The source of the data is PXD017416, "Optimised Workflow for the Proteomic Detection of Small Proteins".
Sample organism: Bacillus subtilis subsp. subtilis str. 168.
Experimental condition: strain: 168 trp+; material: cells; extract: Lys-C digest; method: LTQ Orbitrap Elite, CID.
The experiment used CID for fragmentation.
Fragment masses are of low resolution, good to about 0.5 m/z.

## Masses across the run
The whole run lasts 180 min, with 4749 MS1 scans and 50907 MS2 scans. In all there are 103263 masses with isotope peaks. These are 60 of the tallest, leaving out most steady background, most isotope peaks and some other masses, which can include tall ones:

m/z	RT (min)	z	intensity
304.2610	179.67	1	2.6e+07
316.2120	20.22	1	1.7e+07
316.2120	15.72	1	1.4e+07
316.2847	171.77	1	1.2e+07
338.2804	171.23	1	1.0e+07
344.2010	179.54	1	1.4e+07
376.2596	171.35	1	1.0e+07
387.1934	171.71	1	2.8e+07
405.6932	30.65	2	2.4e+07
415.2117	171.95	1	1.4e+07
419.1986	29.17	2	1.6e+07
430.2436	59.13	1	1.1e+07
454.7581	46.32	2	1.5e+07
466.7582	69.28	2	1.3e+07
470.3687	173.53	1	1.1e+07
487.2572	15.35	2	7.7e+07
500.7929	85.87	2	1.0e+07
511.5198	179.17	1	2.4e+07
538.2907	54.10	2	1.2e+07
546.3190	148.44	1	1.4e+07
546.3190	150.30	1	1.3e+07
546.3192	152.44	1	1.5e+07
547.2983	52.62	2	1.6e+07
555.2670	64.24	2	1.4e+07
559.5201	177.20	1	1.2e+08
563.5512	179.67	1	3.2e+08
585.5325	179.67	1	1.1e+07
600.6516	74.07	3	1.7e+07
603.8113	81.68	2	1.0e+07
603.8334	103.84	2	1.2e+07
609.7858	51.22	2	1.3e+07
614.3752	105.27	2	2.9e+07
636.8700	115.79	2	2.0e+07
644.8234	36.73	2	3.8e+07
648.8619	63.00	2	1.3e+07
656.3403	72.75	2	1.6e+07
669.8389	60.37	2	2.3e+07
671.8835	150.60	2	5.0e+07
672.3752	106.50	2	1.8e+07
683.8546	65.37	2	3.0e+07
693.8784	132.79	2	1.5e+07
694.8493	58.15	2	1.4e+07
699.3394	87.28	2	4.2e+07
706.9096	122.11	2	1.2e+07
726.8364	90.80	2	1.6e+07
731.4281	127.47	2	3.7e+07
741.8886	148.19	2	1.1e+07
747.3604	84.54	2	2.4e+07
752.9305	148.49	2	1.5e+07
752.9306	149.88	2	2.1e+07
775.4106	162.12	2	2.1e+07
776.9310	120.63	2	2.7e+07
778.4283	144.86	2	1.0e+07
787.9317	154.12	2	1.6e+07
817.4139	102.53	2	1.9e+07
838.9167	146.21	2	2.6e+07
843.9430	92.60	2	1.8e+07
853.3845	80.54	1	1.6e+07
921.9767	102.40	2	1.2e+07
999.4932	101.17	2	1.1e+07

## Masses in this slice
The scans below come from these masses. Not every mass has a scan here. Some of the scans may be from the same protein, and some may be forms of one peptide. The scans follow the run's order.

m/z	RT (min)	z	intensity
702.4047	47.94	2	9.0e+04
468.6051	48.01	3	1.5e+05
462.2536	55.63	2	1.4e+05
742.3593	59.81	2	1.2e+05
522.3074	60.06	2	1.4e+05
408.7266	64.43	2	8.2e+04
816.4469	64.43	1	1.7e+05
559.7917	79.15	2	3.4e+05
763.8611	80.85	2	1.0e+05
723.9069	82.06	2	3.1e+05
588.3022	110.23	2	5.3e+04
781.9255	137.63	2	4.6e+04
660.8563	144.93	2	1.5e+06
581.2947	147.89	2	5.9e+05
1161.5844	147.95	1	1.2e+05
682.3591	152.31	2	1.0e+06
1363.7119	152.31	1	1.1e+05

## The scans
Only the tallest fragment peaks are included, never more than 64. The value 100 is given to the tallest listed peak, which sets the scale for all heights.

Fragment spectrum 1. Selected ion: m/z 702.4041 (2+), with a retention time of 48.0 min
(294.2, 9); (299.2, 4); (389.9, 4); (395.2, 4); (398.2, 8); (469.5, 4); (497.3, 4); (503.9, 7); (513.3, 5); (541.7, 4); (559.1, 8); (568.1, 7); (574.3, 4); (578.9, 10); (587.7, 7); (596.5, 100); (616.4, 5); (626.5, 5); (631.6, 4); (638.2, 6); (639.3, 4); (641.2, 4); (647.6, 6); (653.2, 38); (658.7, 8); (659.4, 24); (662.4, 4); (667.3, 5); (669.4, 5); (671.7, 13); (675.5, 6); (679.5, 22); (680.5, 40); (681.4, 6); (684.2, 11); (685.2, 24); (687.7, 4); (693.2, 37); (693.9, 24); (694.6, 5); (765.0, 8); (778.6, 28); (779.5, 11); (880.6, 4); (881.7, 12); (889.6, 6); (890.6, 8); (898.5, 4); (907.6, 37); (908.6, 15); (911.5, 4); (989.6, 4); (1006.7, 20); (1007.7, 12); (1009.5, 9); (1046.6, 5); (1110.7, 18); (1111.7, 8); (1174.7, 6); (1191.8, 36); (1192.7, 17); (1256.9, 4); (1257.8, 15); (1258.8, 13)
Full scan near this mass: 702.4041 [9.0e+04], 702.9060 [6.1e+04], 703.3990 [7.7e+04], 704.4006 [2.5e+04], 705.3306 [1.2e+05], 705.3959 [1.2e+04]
Top candidate: VIGQVEVRQTFK (99%)
From: Translation initiation factor IF-2 (infB, P17889)
Fragment matches:
(294.2, 9) "y2"; (299.2, 4) "?"; (389.9, 4) "y6²⁺"; (395.2, 4) "y3"; (398.2, 8) "b4"; (469.5, 4) "a5"; (497.3, 4) "b5"; (503.9, 7) "y8²⁺"; (513.3, 5) "?"; (541.7, 4) "?"; (559.1, 8) "y9-H2O²⁺"; (568.1, 7) "?"; (574.3, 4) "?"; (578.9, 10) "?"; (587.7, 7) "?"; (596.5, 100) "y10²⁺"; (616.4, 5) "?"; (626.5, 5) "b6"; (631.6, 4) "?"; (638.2, 6) "?"; (639.3, 4) "?"; (641.2, 4) "?"; (647.6, 6) "?"; (653.2, 38) "y11²⁺"; (658.7, 8) "?"; (659.4, 24) "?"; (662.4, 4) "y5-NH3"; (667.3, 5) "?"; (669.4, 5) "?"; (671.7, 13) "?"; (675.5, 6) "?"; (679.5, 22) "y5"; (680.5, 40) "?"; (681.4, 6) "?"; (684.2, 11) "?"; (685.2, 24) "?"; (687.7, 4) "?"; (693.2, 37) "prec-H2O²⁺"; (693.9, 24) "?"; (694.6, 5) "?"; (765.0, 8) "?"; (778.6, 28) "y6"; (779.5, 11) "y6 iso1"; (880.6, 4) "?"; (881.7, 12) "b8"; (889.6, 6) "y7-H2O"; (890.6, 8) "y7-NH3"; (898.5, 4) "?"; (907.6, 37) "y7"; (908.6, 15) "y7 iso1"; (911.5, 4) "?"; (989.6, 4) "y8-NH3"; (1006.7, 20) "y8"; (1007.7, 12) "y8 iso1"; (1009.5, 9) "?"; (1046.6, 5) "?"; (1110.7, 18) "b10"; (1111.7, 8) "b10 iso1"; (1174.7, 6) "y10-NH3"; (1191.8, 36) "y10"; (1192.7, 17) "y10 iso1"; (1256.9, 4) "?"; (1257.8, 15) "b11"; (1258.8, 13) "b11 iso1"

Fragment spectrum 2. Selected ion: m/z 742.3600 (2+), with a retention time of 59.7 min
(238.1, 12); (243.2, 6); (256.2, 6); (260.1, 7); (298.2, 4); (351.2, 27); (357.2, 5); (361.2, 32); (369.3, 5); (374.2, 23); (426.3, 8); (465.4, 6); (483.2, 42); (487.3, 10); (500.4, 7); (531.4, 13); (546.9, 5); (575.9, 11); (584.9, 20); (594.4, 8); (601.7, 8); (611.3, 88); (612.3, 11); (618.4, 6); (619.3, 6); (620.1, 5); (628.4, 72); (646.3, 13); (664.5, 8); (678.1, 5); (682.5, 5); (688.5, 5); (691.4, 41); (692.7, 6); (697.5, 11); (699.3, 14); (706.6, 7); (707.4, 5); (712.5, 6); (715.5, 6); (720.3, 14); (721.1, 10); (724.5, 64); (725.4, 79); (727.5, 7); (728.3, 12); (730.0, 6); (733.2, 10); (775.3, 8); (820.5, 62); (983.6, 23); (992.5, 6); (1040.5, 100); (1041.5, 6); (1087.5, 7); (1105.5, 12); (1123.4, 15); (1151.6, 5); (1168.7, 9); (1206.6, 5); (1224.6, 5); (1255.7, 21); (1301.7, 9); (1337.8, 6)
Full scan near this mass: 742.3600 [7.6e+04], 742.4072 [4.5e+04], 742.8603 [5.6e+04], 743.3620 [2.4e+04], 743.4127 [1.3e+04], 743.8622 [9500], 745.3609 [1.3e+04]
Top candidate: EVSQGYEC[Carbamidomethyl]GITIK (99%)
From: Translation initiation factor IF-2 (infB, P17889)
Fragment matches:
(238.1, 12) "?"; (243.2, 6) "y2-NH3"; (256.2, 6) "?"; (260.1, 7) "y2"; (298.2, 4) "b3-H2O"; (351.2, 27) "?"; (357.2, 5) "?"; (361.2, 32) "y3"; (369.3, 5) "?"; (374.2, 23) "?"; (426.3, 8) "b4-H2O"; (465.4, 6) "?"; (483.2, 42) "b5-H2O"; (487.3, 10) "?"; (500.4, 7) "?"; (531.4, 13) "y5"; (546.9, 5) "?"; (575.9, 11) "y10-H2O²⁺"; (584.9, 20) "y10²⁺"; (594.4, 8) "?"; (601.7, 8) "?"; (611.3, 88) "?"; (612.3, 11) "?"; (618.4, 6) "?"; (619.3, 6) "?"; (620.1, 5) "?"; (628.4, 72) "y11²⁺"; (646.3, 13) "b6-H2O"; (664.5, 8) "b6"; (678.1, 5) "y12²⁺"; (682.5, 5) "?"; (688.5, 5) "?"; (691.4, 41) "y6"; (692.7, 6) "?"; (697.5, 11) "?"; (699.3, 14) "?"; (706.6, 7) "?"; (707.4, 5) "?"; (712.5, 6) "?"; (715.5, 6) "?"; (720.3, 14) "?"; (721.1, 10) "?"; (724.5, 64) "?"; (725.4, 79) "?"; (727.5, 7) "?"; (728.3, 12) "?"; (730.0, 6) "?"; (733.2, 10) "prec-H2O²⁺"; (775.3, 8) "b7-H2O"; (820.5, 62) "y7"; (983.6, 23) "y8"; (992.5, 6) "b9-H2O"; (1040.5, 100) "y9"; (1041.5, 6) "y9 iso1"; (1087.5, 7) "?"; (1105.5, 12) "b10-H2O"; (1123.4, 15) "b10"; (1151.6, 5) "y10-NH3"; (1168.7, 9) "y10"; (1206.6, 5) "b11-H2O"; (1224.6, 5) "b11"; (1255.7, 21) "y11"; (1301.7, 9) "?"; (1337.8, 6) "?"

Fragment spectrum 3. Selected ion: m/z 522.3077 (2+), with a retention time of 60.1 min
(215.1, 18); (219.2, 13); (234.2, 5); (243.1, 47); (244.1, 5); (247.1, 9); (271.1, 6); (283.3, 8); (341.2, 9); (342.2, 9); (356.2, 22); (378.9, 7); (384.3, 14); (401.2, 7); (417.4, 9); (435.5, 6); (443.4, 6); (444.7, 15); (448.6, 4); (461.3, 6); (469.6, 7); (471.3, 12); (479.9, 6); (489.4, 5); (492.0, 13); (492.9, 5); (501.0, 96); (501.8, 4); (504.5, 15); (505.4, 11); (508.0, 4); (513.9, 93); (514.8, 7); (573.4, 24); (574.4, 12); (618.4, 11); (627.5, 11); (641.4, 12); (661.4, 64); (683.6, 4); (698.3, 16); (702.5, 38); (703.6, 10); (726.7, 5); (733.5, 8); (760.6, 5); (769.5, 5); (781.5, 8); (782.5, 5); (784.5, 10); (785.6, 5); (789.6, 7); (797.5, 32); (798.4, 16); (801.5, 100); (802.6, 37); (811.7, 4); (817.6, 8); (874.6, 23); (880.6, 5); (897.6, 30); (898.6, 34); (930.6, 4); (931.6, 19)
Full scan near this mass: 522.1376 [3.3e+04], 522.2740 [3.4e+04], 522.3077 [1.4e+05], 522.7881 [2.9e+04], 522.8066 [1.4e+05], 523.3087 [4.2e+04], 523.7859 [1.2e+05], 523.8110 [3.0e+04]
Top candidate: IEVEGVK[Carbamyl]VK (90%)
From: Translation initiation factor IF-2 (infB, P17889)
Fragment matches:
(215.1, 18) "a2"; (219.2, 13) "?"; (234.2, 5) "?"; (243.1, 47) "b2"; (244.1, 5) "?"; (247.1, 9) "?"; (271.1, 6) "?"; (283.3, 8) "?"; (341.2, 9) "?"; (342.2, 9) "b3"; (356.2, 22) "?"; (378.9, 7) "?"; (384.3, 14) "?"; (401.2, 7) "?"; (417.4, 9) "y3"; (435.5, 6) "?"; (443.4, 6) "a4"; (444.7, 15) "?"; (448.6, 4) "?"; (461.3, 6) "?"; (469.6, 7) "?"; (471.3, 12) "b4"; (479.9, 6) "?"; (489.4, 5) "?"; (492.0, 13) "?"; (492.9, 5) "?"; (501.0, 96) "?"; (501.8, 4) "?"; (504.5, 15) "?"; (505.4, 11) "?"; (508.0, 4) "?"; (513.9, 93) "?"; (514.8, 7) "?"; (573.4, 24) "y5"; (574.4, 12) "?"; (618.4, 11) "?"; (627.5, 11) "b6"; (641.4, 12) "?"; (661.4, 64) "?"; (683.6, 4) "?"; (698.3, 16) "?"; (702.5, 38) "y6"; (703.6, 10) "y6 iso1"; (726.7, 5) "?"; (733.5, 8) "?"; (760.6, 5) "?"; (769.5, 5) "?"; (781.5, 8) "b7-NH3"; (782.5, 5) "b7-NH3 iso1"; (784.5, 10) "y7-NH3"; (785.6, 5) "y7-NH3 iso1"; (789.6, 7) "?"; (797.5, 32) "?"; (798.4, 16) "?"; (801.5, 100) "y7"; (802.6, 37) "y7 iso1"; (811.7, 4) "?"; (817.6, 8) "?"; (874.6, 23) "?"; (880.6, 5) "b8-NH3"; (897.6, 30) "b8"; (898.6, 34) "?"; (930.6, 4) "y8"; (931.6, 19) "?"

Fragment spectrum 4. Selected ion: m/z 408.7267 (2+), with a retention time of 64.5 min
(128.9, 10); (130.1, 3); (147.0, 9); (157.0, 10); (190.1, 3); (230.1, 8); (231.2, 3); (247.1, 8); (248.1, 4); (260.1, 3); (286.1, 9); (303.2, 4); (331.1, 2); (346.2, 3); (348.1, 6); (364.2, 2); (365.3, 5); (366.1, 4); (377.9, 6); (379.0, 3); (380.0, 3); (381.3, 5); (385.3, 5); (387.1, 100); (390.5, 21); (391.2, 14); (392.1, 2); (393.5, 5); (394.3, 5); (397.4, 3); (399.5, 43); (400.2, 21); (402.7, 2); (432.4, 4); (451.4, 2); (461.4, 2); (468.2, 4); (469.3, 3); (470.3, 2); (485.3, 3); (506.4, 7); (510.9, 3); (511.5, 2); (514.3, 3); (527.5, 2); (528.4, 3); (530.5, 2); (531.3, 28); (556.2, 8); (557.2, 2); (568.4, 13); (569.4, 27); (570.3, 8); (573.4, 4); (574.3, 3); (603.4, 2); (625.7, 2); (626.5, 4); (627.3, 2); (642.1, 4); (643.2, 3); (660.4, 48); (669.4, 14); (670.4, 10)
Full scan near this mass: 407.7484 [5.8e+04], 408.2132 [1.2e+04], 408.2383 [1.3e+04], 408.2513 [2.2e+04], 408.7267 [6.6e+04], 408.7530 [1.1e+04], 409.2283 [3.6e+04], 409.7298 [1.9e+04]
Top candidate: [Carbamyl]-IEVEGVK (90%)
From: Translation initiation factor IF-2 (infB, P17889)
Fragment matches:
(128.9, 10) "a1 or y1-H2O"; (130.1, 3) "?"; (147.0, 9) "y1"; (157.0, 10) "b1"; (190.1, 3) "?"; (230.1, 8) "?"; (231.2, 3) "?"; (247.1, 8) "?"; (248.1, 4) "?"; (260.1, 3) "?"; (286.1, 9) "b2"; (303.2, 4) "y3"; (331.1, 2) "?"; (346.2, 3) "?"; (348.1, 6) "?"; (364.2, 2) "?"; (365.3, 5) "?"; (366.1, 4) "?"; (377.9, 6) "?"; (379.0, 3) "?"; (380.0, 3) "?"; (381.3, 5) "?"; (385.3, 5) "b3"; (387.1, 100) "?"; (390.5, 21) "?"; (391.2, 14) "?"; (392.1, 2) "?"; (393.5, 5) "?"; (394.3, 5) "?"; (397.4, 3) "?"; (399.5, 43) "prec-H2O²⁺"; (400.2, 21) "?"; (402.7, 2) "?"; (432.4, 4) "?"; (451.4, 2) "?"; (461.4, 2) "?"; (468.2, 4) "?"; (469.3, 3) "?"; (470.3, 2) "?"; (485.3, 3) "?"; (506.4, 7) "?"; (510.9, 3) "?"; (511.5, 2) "?"; (514.3, 3) "?"; (527.5, 2) "?"; (528.4, 3) "?"; (530.5, 2) "?"; (531.3, 28) "y5"; (556.2, 8) "?"; (557.2, 2) "?"; (568.4, 13) "?"; (569.4, 27) "?"; (570.3, 8) "?"; (573.4, 4) "?"; (574.3, 3) "?"; (603.4, 2) "?"; (625.7, 2) "?"; (626.5, 4) "?"; (627.3, 2) "?"; (642.1, 4) "?"; (643.2, 3) "?"; (660.4, 48) "y6"; (669.4, 14) "?"; (670.4, 10) "b6"

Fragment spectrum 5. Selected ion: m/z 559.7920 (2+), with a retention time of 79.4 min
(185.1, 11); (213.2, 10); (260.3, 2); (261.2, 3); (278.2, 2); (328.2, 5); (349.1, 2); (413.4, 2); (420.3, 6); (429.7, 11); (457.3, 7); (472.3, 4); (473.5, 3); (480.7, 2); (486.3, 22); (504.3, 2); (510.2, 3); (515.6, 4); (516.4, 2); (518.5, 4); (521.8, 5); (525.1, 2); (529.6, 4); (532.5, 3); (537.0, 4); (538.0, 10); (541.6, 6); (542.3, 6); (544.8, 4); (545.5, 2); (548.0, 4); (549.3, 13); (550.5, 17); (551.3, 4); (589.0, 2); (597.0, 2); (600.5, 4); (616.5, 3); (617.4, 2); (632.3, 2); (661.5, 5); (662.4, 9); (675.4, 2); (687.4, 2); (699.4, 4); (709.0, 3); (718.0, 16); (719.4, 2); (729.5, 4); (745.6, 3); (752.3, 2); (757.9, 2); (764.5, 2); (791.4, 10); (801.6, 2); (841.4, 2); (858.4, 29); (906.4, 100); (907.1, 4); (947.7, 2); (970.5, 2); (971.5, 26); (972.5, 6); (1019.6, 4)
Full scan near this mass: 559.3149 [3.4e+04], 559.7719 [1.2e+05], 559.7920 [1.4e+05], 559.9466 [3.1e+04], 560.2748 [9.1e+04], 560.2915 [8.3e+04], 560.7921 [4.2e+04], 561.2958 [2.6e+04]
Top candidate: VIDEIEAAMK (99%)
From: Translation initiation factor IF-2 (infB, P17889)
Fragment matches:
(185.1, 11) "a2"; (213.2, 10) "b2"; (260.3, 2) "y2-H2O"; (261.2, 3) "y2-NH3"; (278.2, 2) "y2"; (328.2, 5) "b3"; (349.1, 2) "y3"; (413.4, 2) "?"; (420.3, 6) "y4"; (429.7, 11) "?"; (457.3, 7) "b4"; (472.3, 4) "?"; (473.5, 3) "?"; (480.7, 2) "?"; (486.3, 22) "?"; (504.3, 2) "?"; (510.2, 3) "y9²⁺"; (515.6, 4) "?"; (516.4, 2) "?"; (518.5, 4) "?"; (521.8, 5) "?"; (525.1, 2) "?"; (529.6, 4) "?"; (532.5, 3) "?"; (537.0, 4) "?"; (538.0, 10) "?"; (541.6, 6) "?"; (542.3, 6) "a5"; (544.8, 4) "?"; (545.5, 2) "?"; (548.0, 4) "?"; (549.3, 13) "y5"; (550.5, 17) "prec-H2O²⁺"; (551.3, 4) "?"; (589.0, 2) "?"; (597.0, 2) "?"; (600.5, 4) "?"; (616.5, 3) "?"; (617.4, 2) "?"; (632.3, 2) "?"; (661.5, 5) "?"; (662.4, 9) "y6"; (675.4, 2) "?"; (687.4, 2) "?"; (699.4, 4) "b6"; (709.0, 3) "?"; (718.0, 16) "?"; (719.4, 2) "?"; (729.5, 4) "?"; (745.6, 3) "?"; (752.3, 2) "b7-H2O"; (757.9, 2) "?"; (764.5, 2) "?"; (791.4, 10) "y7"; (801.6, 2) "?"; (841.4, 2) "b8"; (858.4, 29) "?"; (906.4, 100) "y8"; (907.1, 4) "?"; (947.7, 2) "?"; (970.5, 2) "?"; (971.5, 26) "?"; (972.5, 6) "b9"; (1019.6, 4) "y9"

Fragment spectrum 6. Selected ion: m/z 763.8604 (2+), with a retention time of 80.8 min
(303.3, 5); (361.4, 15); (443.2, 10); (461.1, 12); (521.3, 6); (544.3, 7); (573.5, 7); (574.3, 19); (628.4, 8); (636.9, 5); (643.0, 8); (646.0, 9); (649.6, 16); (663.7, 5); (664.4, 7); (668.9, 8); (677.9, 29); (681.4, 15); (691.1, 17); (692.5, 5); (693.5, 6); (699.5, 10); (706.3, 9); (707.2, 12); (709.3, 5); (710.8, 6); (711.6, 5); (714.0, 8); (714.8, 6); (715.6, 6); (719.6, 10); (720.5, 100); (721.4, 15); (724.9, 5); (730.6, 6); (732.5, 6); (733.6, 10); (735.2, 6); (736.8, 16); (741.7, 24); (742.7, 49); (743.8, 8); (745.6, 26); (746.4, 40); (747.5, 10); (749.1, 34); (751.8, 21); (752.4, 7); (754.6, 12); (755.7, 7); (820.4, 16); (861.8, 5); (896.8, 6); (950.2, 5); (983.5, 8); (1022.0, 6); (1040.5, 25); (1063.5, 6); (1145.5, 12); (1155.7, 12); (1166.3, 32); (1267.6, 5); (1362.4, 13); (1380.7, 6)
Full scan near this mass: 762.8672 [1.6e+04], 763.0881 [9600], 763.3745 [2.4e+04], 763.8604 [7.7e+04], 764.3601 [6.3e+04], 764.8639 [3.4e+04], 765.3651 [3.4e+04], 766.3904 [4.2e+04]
Against scan 2, this peptide measures about 43.00 Da heavier. Recurring here: scan 2's y3, y6, y7, y8, y9, y11²⁺ and y12²⁺. Moved by the same mass: that scan's b6 to 707.2, b10 to 1166.3, b11 to 1267.6.
Top candidate: [Carbamyl]-EVSQGYEC[Carbamidomethyl]GITIK (85%)
From: Translation initiation factor IF-2 (infB, P17889)
Fragment matches:
(303.3, 5) "?"; (361.4, 15) "y3"; (443.2, 10) "?"; (461.1, 12) "?"; (521.3, 6) "?"; (544.3, 7) "b5"; (573.5, 7) "?"; (574.3, 19) "?"; (628.4, 8) "y11²⁺"; (636.9, 5) "?"; (643.0, 8) "?"; (646.0, 9) "?"; (649.6, 16) "?"; (663.7, 5) "?"; (664.4, 7) "?"; (668.9, 8) "?"; (677.9, 29) "y12²⁺"; (681.4, 15) "?"; (691.1, 17) "y6"; (692.5, 5) "?"; (693.5, 6) "?"; (699.5, 10) "?"; (706.3, 9) "?"; (707.2, 12) "b6"; (709.3, 5) "?"; (710.8, 6) "?"; (711.6, 5) "?"; (714.0, 8) "?"; (714.8, 6) "?"; (715.6, 6) "?"; (719.6, 10) "?"; (720.5, 100) "?"; (721.4, 15) "?"; (724.9, 5) "?"; (730.6, 6) "?"; (732.5, 6) "?"; (733.6, 10) "?"; (735.2, 6) "?"; (736.8, 16) "?"; (741.7, 24) "?"; (742.7, 49) "?"; (743.8, 8) "?"; (745.6, 26) "?"; (746.4, 40) "?"; (747.5, 10) "?"; (749.1, 34) "?"; (751.8, 21) "?"; (752.4, 7) "?"; (754.6, 12) "prec-H2O²⁺"; (755.7, 7) "?"; (820.4, 16) "y7"; (861.8, 5) "?"; (896.8, 6) "?"; (950.2, 5) "?"; (983.5, 8) "y8"; (1022.0, 6) "?"; (1040.5, 25) "y9"; (1063.5, 6) "?"; (1145.5, 12) "?"; (1155.7, 12) "?"; (1166.3, 32) "b10"; (1267.6, 5) "b11"; (1362.4, 13) "b12-H2O"; (1380.7, 6) "b12"

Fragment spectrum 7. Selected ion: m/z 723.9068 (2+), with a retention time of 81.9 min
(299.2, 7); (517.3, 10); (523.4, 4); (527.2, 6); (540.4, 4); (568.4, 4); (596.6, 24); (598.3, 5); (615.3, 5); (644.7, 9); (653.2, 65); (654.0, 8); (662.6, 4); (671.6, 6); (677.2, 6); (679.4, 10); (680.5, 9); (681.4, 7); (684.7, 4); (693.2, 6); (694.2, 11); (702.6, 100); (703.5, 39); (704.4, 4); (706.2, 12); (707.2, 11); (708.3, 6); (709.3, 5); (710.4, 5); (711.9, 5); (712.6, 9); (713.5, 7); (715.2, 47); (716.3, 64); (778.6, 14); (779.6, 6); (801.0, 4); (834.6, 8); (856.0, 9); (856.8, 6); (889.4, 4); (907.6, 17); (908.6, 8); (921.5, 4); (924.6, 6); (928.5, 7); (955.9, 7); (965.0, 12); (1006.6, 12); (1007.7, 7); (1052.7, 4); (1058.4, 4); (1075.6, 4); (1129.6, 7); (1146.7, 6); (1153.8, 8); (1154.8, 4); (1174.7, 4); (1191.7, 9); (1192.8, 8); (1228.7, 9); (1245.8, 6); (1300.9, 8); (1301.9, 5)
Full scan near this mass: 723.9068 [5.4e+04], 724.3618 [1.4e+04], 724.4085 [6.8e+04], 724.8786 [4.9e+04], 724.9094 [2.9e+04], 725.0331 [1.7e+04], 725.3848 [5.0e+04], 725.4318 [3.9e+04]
Compared with scan 1, this peptide measures about 43.01 Da heavier. Recurring here: that scan's y5, y6, y7, y8, y10, y10²⁺ and y11²⁺. Shifted by that mass: that scan's b5 to 540.4, b8 to 924.6, b10 to 1153.8, b11 to 1300.9.
Top candidate: [Carbamyl]-VIGQVEVRQTFK (80%)
From: Translation initiation factor IF-2 (infB, P17889), if the peptide is right
Fragment matches:
(299.2, 7) "?"; (517.3, 10) "?"; (523.4, 4) "?"; (527.2, 6) "?"; (540.4, 4) "b5"; (568.4, 4) "?"; (596.6, 24) "y10²⁺"; (598.3, 5) "?"; (615.3, 5) "?"; (644.7, 9) "?"; (653.2, 65) "y11²⁺"; (654.0, 8) "?"; (662.6, 4) "?"; (671.6, 6) "?"; (677.2, 6) "?"; (679.4, 10) "y5"; (680.5, 9) "?"; (681.4, 7) "?"; (684.7, 4) "?"; (693.2, 6) "?"; (694.2, 11) "?"; (702.6, 100) "?"; (703.5, 39) "?"; (704.4, 4) "?"; (706.2, 12) "?"; (707.2, 11) "?"; (708.3, 6) "?"; (709.3, 5) "?"; (710.4, 5) "?"; (711.9, 5) "?"; (712.6, 9) "?"; (713.5, 7) "?"; (715.2, 47) "prec-H2O²⁺"; (716.3, 64) "?"; (778.6, 14) "y6"; (779.6, 6) "y6 iso1"; (801.0, 4) "?"; (834.6, 8) "?"; (856.0, 9) "?"; (856.8, 6) "?"; (889.4, 4) "?"; (907.6, 17) "y7"; (908.6, 8) "y7 iso1"; (921.5, 4) "?"; (924.6, 6) "b8"; (928.5, 7) "?"; (955.9, 7) "?"; (965.0, 12) "?"; (1006.6, 12) "y8"; (1007.7, 7) "y8 iso1"; (1052.7, 4) "b9"; (1058.4, 4) "?"; (1075.6, 4) "?"; (1129.6, 7) "?"; (1146.7, 6) "?"; (1153.8, 8) "b10"; (1154.8, 4) "b10 iso1"; (1174.7, 4) "y10-NH3"; (1191.7, 9) "y10"; (1192.8, 8) "y10 iso1"; (1228.7, 9) "?"; (1245.8, 6) "?"; (1300.9, 8) "b11"; (1301.9, 5) "b11 iso1"

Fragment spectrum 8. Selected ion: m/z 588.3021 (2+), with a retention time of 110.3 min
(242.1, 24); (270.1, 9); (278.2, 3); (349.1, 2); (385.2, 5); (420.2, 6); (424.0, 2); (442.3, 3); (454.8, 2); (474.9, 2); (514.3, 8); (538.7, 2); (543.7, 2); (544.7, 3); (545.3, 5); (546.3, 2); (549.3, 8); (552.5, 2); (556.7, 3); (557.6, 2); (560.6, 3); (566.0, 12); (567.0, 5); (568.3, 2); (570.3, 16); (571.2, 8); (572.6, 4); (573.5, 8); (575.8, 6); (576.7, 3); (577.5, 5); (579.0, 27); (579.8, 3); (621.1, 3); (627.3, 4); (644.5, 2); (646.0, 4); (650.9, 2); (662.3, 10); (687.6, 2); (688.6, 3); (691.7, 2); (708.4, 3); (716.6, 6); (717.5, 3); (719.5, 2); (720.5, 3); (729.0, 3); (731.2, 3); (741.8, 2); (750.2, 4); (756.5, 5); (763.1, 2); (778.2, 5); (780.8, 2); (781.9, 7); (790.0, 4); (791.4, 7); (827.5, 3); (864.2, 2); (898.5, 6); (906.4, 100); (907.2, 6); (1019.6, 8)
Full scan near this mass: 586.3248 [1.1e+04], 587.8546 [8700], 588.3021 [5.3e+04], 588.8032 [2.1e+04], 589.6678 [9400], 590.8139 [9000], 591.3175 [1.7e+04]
Against scan 5, this peptide measures about 57.02 Da heavier. Shared peaks include scan 5's y2, y4, y5, y6, y7, y8 and y9. Moved by the same mass: scan 5's b2 to 270.1, b3 to 385.2, b4 to 514.3, b6 to 756.5, b8 to 898.5.
Top candidate: [Carbamidomethyl]-VIDEIEAAMK (70%)
From: Translation initiation factor IF-2 (infB, P17889), if the peptide is right
Fragment matches:
(242.1, 24) "a2"; (270.1, 9) "b2"; (278.2, 3) "y2"; (349.1, 2) "?"; (385.2, 5) "b3"; (420.2, 6) "y4"; (424.0, 2) "?"; (442.3, 3) "?"; (454.8, 2) "?"; (474.9, 2) "?"; (514.3, 8) "b4"; (538.7, 2) "?"; (543.7, 2) "?"; (544.7, 3) "?"; (545.3, 5) "?"; (546.3, 2) "?"; (549.3, 8) "y5"; (552.5, 2) "?"; (556.7, 3) "?"; (557.6, 2) "?"; (560.6, 3) "?"; (566.0, 12) "?"; (567.0, 5) "?"; (568.3, 2) "?"; (570.3, 16) "?"; (571.2, 8) "?"; (572.6, 4) "?"; (573.5, 8) "?"; (575.8, 6) "?"; (576.7, 3) "?"; (577.5, 5) "?"; (579.0, 27) "prec-H2O²⁺"; (579.8, 3) "?"; (621.1, 3) "?"; (627.3, 4) "b5"; (644.5, 2) "?"; (646.0, 4) "?"; (650.9, 2) "?"; (662.3, 10) "y6"; (687.6, 2) "?"; (688.6, 3) "?"; (691.7, 2) "?"; (708.4, 3) "?"; (716.6, 6) "?"; (717.5, 3) "?"; (719.5, 2) "?"; (720.5, 3) "?"; (729.0, 3) "?"; (731.2, 3) "?"; (741.8, 2) "?"; (750.2, 4) "?"; (756.5, 5) "b6"; (763.1, 2) "?"; (778.2, 5) "?"; (780.8, 2) "?"; (781.9, 7) "?"; (790.0, 4) "?"; (791.4, 7) "y7"; (827.5, 3) "b7"; (864.2, 2) "?"; (898.5, 6) "b8"; (906.4, 100) "y8"; (907.2, 6) "?"; (1019.6, 8) "y9"

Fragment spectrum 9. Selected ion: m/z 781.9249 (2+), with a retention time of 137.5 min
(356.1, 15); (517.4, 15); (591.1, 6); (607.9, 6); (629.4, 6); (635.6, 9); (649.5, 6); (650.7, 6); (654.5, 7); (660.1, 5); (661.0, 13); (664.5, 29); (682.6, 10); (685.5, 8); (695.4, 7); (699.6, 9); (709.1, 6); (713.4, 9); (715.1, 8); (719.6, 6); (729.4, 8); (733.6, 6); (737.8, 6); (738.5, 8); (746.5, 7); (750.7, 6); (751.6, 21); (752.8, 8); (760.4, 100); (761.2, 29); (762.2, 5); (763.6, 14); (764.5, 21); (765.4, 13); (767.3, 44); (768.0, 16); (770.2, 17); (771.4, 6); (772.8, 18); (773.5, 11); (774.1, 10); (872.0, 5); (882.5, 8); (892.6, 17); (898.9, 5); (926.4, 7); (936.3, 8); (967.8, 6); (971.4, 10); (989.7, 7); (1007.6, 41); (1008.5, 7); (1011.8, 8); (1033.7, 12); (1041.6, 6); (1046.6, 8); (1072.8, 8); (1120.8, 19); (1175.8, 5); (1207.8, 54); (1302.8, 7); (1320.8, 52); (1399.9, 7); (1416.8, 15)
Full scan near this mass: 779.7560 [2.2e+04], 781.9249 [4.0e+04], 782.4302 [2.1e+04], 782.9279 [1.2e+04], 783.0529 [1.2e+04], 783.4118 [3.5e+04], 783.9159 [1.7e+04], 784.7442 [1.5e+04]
Top candidate: AK[Carbamyl]LSLDDLFEQIK (65%) / [Carbamyl]-AKLSLDDLFEQIK (25%)
The site of the modification is ambiguous.
From: Translation initiation factor IF-2 (infB, P17889)
Fragment matches (best match):
(356.1, 15) "b3"; (517.4, 15) "y4"; (591.1, 6) "?"; (607.9, 6) "?"; (629.4, 6) "?"; (635.6, 9) "?"; (649.5, 6) "?"; (650.7, 6) "?"; (654.5, 7) "b6-NH3"; (660.1, 5) "?"; (661.0, 13) "y11²⁺"; (664.5, 29) "y5"; (682.6, 10) "?"; (685.5, 8) "?"; (695.4, 7) "?"; (699.6, 9) "?"; (709.1, 6) "?"; (713.4, 9) "?"; (715.1, 8) "?"; (719.6, 6) "?"; (729.4, 8) "?"; (733.6, 6) "?"; (737.8, 6) "?"; (738.5, 8) "?"; (746.5, 7) "y12²⁺"; (750.7, 6) "?"; (751.6, 21) "?"; (752.8, 8) "?"; (760.4, 100) "y6-NH3"; (761.2, 29) "?"; (762.2, 5) "?"; (763.6, 14) "?"; (764.5, 21) "?"; (765.4, 13) "?"; (767.3, 44) "?"; (768.0, 16) "?"; (770.2, 17) "?"; (771.4, 6) "?"; (772.8, 18) "prec-H2O²⁺"; (773.5, 11) "?"; (774.1, 10) "?"; (872.0, 5) "?"; (882.5, 8) "b8-NH3"; (892.6, 17) "y7"; (898.9, 5) "?"; (926.4, 7) "?"; (936.3, 8) "?"; (967.8, 6) "?"; (971.4, 10) "?"; (989.7, 7) "y8-H2O"; (1007.6, 41) "y8"; (1008.5, 7) "y8 iso1"; (1011.8, 8) "?"; (1033.7, 12) "?"; (1041.6, 6) "?"; (1046.6, 8) "b9"; (1072.8, 8) "?"; (1120.8, 19) "y9"; (1175.8, 5) "b10"; (1207.8, 54) "y10"; (1302.8, 7) "y11-H2O"; (1320.8, 52) "y11"; (1399.9, 7) "b12-NH3"; (1416.8, 15) "b12"

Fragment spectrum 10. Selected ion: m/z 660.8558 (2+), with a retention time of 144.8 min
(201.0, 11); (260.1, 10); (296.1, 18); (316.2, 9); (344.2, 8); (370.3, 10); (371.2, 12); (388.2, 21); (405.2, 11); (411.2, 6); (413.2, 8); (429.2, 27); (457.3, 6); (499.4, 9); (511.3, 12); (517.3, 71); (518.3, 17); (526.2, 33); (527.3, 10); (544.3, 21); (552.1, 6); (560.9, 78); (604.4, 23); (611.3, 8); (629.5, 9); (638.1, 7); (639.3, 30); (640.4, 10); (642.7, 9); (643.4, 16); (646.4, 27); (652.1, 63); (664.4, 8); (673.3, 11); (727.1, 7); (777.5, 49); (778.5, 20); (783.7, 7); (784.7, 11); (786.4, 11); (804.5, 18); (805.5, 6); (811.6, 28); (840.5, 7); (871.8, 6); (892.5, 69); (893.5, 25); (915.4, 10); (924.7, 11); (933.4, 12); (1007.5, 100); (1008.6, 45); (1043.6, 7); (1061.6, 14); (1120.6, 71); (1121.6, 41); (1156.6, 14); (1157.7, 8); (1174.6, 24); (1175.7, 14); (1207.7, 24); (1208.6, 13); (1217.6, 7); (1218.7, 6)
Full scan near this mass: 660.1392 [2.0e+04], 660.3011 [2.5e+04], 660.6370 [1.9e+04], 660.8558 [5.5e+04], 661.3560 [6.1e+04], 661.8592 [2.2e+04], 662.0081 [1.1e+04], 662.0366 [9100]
Top candidate: LSLDDLFEQIK (99%)
From: Translation initiation factor IF-2 (infB, P17889)
Fragment matches:
(201.0, 11) "b2"; (260.1, 10) "y2"; (296.1, 18) "?"; (316.2, 9) "?"; (344.2, 8) "?"; (370.3, 10) "y3-H2O"; (371.2, 12) "y3-NH3"; (388.2, 21) "y3"; (405.2, 11) "?"; (411.2, 6) "b4-H2O"; (413.2, 8) "?"; (429.2, 27) "b4"; (457.3, 6) "?"; (499.4, 9) "y4-H2O"; (511.3, 12) "?"; (517.3, 71) "y4"; (518.3, 17) "y4 iso1"; (526.2, 33) "b5-H2O"; (527.3, 10) "b5-H2O iso1"; (544.3, 21) "b5"; (552.1, 6) "?"; (560.9, 78) "y9²⁺"; (604.4, 23) "y10²⁺"; (611.3, 8) "?"; (629.5, 9) "?"; (638.1, 7) "?"; (639.3, 30) "b6-H2O"; (640.4, 10) "b6-H2O iso1"; (642.7, 9) "?"; (643.4, 16) "?"; (646.4, 27) "y5-H2O"; (652.1, 63) "prec-H2O²⁺"; (664.4, 8) "y5"; (673.3, 11) "?"; (727.1, 7) "?"; (777.5, 49) "y6"; (778.5, 20) "y6 iso1"; (783.7, 7) "?"; (784.7, 11) "?"; (786.4, 11) "b7-H2O"; (804.5, 18) "b7"; (805.5, 6) "b7 iso1"; (811.6, 28) "?"; (840.5, 7) "?"; (871.8, 6) "?"; (892.5, 69) "y7"; (893.5, 25) "y7 iso1"; (915.4, 10) "b8-H2O"; (924.7, 11) "?"; (933.4, 12) "b8"; (1007.5, 100) "y8"; (1008.6, 45) "y8 iso1"; (1043.6, 7) "b9-H2O"; (1061.6, 14) "b9"; (1120.6, 71) "y9"; (1121.6, 41) "y9 iso1"; (1156.6, 14) "b10-H2O"; (1157.7, 8) "?"; (1174.6, 24) "b10"; (1175.7, 14) "b10 iso1"; (1207.7, 24) "y10"; (1208.6, 13) "y10 iso1"; (1217.6, 7) "?"; (1218.7, 6) "?"

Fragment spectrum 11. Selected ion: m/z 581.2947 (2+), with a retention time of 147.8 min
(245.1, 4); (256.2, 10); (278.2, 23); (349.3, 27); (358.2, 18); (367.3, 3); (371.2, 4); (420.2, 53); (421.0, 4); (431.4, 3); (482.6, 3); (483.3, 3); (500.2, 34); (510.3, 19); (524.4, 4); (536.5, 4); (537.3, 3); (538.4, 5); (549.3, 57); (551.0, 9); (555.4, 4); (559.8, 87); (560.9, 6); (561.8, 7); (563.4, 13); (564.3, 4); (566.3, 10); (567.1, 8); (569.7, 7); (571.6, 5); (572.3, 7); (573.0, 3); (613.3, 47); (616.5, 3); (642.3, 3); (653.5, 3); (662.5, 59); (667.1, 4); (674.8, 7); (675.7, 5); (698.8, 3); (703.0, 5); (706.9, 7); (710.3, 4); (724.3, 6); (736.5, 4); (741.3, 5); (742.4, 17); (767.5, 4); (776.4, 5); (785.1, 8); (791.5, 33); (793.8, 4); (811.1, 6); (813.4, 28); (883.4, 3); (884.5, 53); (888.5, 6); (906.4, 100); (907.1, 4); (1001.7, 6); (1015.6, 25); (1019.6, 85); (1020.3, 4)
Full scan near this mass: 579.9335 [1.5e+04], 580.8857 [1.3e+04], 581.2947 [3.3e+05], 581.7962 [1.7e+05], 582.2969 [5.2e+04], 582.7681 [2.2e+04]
Relative to scan 5, the neutral mass is about 43.01 Da heavier. The peaks in common include scan 5's y3, y4, y5, y6, y7, y8, y9 and y9²⁺. Shifted by that mass: that scan's b2 to 256.2, b3 to 371.2, b4 to 500.2, b6 to 742.4, b8 to 884.5.
Top candidate: [Carbamyl]-VIDEIEAAMK (90%)
From: Translation initiation factor IF-2 (infB, P17889)
Fragment matches:
(245.1, 4) "?"; (256.2, 10) "b2"; (278.2, 23) "y2"; (349.3, 27) "y3"; (358.2, 18) "?"; (367.3, 3) "?"; (371.2, 4) "b3"; (420.2, 53) "y4"; (421.0, 4) "?"; (431.4, 3) "?"; (482.6, 3) "?"; (483.3, 3) "?"; (500.2, 34) "b4"; (510.3, 19) "y9²⁺"; (524.4, 4) "?"; (536.5, 4) "?"; (537.3, 3) "?"; (538.4, 5) "?"; (549.3, 57) "y5"; (551.0, 9) "?"; (555.4, 4) "?"; (559.8, 87) "?"; (560.9, 6) "?"; (561.8, 7) "?"; (563.4, 13) "?"; (564.3, 4) "?"; (566.3, 10) "?"; (567.1, 8) "?"; (569.7, 7) "?"; (571.6, 5) "?"; (572.3, 7) "?"; (573.0, 3) "?"; (613.3, 47) "b5"; (616.5, 3) "?"; (642.3, 3) "?"; (653.5, 3) "?"; (662.5, 59) "y6"; (667.1, 4) "?"; (674.8, 7) "?"; (675.7, 5) "?"; (698.8, 3) "?"; (703.0, 5) "?"; (706.9, 7) "?"; (710.3, 4) "?"; (724.3, 6) "b6-H2O"; (736.5, 4) "?"; (741.3, 5) "?"; (742.4, 17) "b6"; (767.5, 4) "?"; (776.4, 5) "?"; (785.1, 8) "?"; (791.5, 33) "y7"; (793.8, 4) "?"; (811.1, 6) "?"; (813.4, 28) "b7"; (883.4, 3) "?"; (884.5, 53) "b8"; (888.5, 6) "y8-H2O"; (906.4, 100) "y8"; (907.1, 4) "?"; (1001.7, 6) "?"; (1015.6, 25) "b9"; (1019.6, 85) "y9"; (1020.3, 4) "?"

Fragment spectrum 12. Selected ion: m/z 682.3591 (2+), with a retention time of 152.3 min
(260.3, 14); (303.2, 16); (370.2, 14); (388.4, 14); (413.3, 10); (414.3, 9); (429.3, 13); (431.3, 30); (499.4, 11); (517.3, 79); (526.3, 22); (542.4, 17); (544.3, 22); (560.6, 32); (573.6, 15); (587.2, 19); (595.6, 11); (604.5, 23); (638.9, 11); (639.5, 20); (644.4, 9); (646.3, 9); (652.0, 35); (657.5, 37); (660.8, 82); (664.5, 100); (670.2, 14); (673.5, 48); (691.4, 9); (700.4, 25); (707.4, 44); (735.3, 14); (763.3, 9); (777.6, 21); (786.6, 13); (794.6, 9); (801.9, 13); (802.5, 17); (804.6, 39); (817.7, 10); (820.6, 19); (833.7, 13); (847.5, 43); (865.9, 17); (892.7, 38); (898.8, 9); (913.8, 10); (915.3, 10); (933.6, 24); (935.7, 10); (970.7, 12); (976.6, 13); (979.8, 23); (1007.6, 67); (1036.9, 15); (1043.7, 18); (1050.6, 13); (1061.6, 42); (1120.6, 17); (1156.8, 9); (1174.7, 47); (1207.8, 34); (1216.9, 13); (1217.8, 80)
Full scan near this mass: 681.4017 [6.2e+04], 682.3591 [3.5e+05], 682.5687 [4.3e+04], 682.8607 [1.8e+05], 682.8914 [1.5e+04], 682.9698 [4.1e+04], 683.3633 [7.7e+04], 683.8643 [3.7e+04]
Compared with scan 10, this peptide measures about 43.01 Da heavier. The peaks in common include that scan's y4, y5, y6, y7, y8, y9, y10 and y10²⁺. Shifted by that mass: that scan's b5 to 587.2, b7 to 847.5, b8 to 976.6, b10 to 1217.8.
Top candidate: [Carbamyl]-LSLDDLFEQIK (90%)
From: Translation initiation factor IF-2 (infB, P17889)
Fragment matches:
(260.3, 14) "y2"; (303.2, 16) "?"; (370.2, 14) "?"; (388.4, 14) "y3"; (413.3, 10) "?"; (414.3, 9) "?"; (429.3, 13) "?"; (431.3, 30) "?"; (499.4, 11) "y4-H2O"; (517.3, 79) "y4"; (526.3, 22) "?"; (542.4, 17) "?"; (544.3, 22) "?"; (560.6, 32) "?"; (573.6, 15) "?"; (587.2, 19) "b5"; (595.6, 11) "?"; (604.5, 23) "y10²⁺"; (638.9, 11) "?"; (639.5, 20) "?"; (644.4, 9) "?"; (646.3, 9) "?"; (652.0, 35) "?"; (657.5, 37) "?"; (660.8, 82) "?"; (664.5, 100) "y5"; (670.2, 14) "?"; (673.5, 48) "prec-H2O²⁺"; (691.4, 9) "?"; (700.4, 25) "b6"; (707.4, 44) "?"; (735.3, 14) "?"; (763.3, 9) "?"; (777.6, 21) "y6"; (786.6, 13) "?"; (794.6, 9) "?"; (801.9, 13) "?"; (802.5, 17) "?"; (804.6, 39) "?"; (817.7, 10) "?"; (820.6, 19) "?"; (833.7, 13) "?"; (847.5, 43) "b7"; (865.9, 17) "?"; (892.7, 38) "y7"; (898.8, 9) "?"; (913.8, 10) "?"; (915.3, 10) "?"; (933.6, 24) "?"; (935.7, 10) "?"; (970.7, 12) "?"; (976.6, 13) "b8"; (979.8, 23) "?"; (1007.6, 67) "y8"; (1036.9, 15) "?"; (1043.7, 18) "?"; (1050.6, 13) "?"; (1061.6, 42) "?"; (1120.6, 17) "y9"; (1156.8, 9) "?"; (1174.7, 47) "?"; (1207.8, 34) "y10"; (1216.9, 13) "?"; (1217.8, 80) "b10"

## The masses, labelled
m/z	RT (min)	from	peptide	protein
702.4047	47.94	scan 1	VIGQVEVRQTFK	infB
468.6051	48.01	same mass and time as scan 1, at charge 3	VIGQVEVRQTFK	infB
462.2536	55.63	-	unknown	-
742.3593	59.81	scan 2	EVSQGYEC[Carbamidomethyl]GITIK	infB
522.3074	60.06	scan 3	IEVEGVK[Carbamyl]VK	infB
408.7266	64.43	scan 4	[Carbamyl]-IEVEGVK	infB
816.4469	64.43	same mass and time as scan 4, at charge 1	[Carbamyl]-IEVEGVK	infB
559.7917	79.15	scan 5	VIDEIEAAMK	infB
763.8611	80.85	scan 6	[Carbamyl]-EVSQGYEC[Carbamidomethyl]GITIK	infB
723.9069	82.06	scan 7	[Carbamyl]-VIGQVEVRQTFK (uncertain)	infB, if the peptide is right
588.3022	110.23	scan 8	[Carbamidomethyl]-VIDEIEAAMK (uncertain)	infB, if the peptide is right
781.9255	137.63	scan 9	AK[Carbamyl]LSLDDLFEQIK (site uncertain)	infB
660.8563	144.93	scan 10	LSLDDLFEQIK	infB
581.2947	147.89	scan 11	[Carbamyl]-VIDEIEAAMK	infB
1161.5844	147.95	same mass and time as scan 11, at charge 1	[Carbamyl]-VIDEIEAAMK	infB
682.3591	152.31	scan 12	[Carbamyl]-LSLDDLFEQIK	infB
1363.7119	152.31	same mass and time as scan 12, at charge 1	[Carbamyl]-LSLDDLFEQIK	infB

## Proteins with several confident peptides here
- Scans 1, 2, 3, 4, 5, 6, 9, 10, 11 and 12: 7 peptides of Translation initiation factor IF-2 (infB, P17889). These scans cover residues 498-510, 539-547, 602-611, 622-633 and 682-694 of its 716 residues. Scans 7 and 8 may belong here too.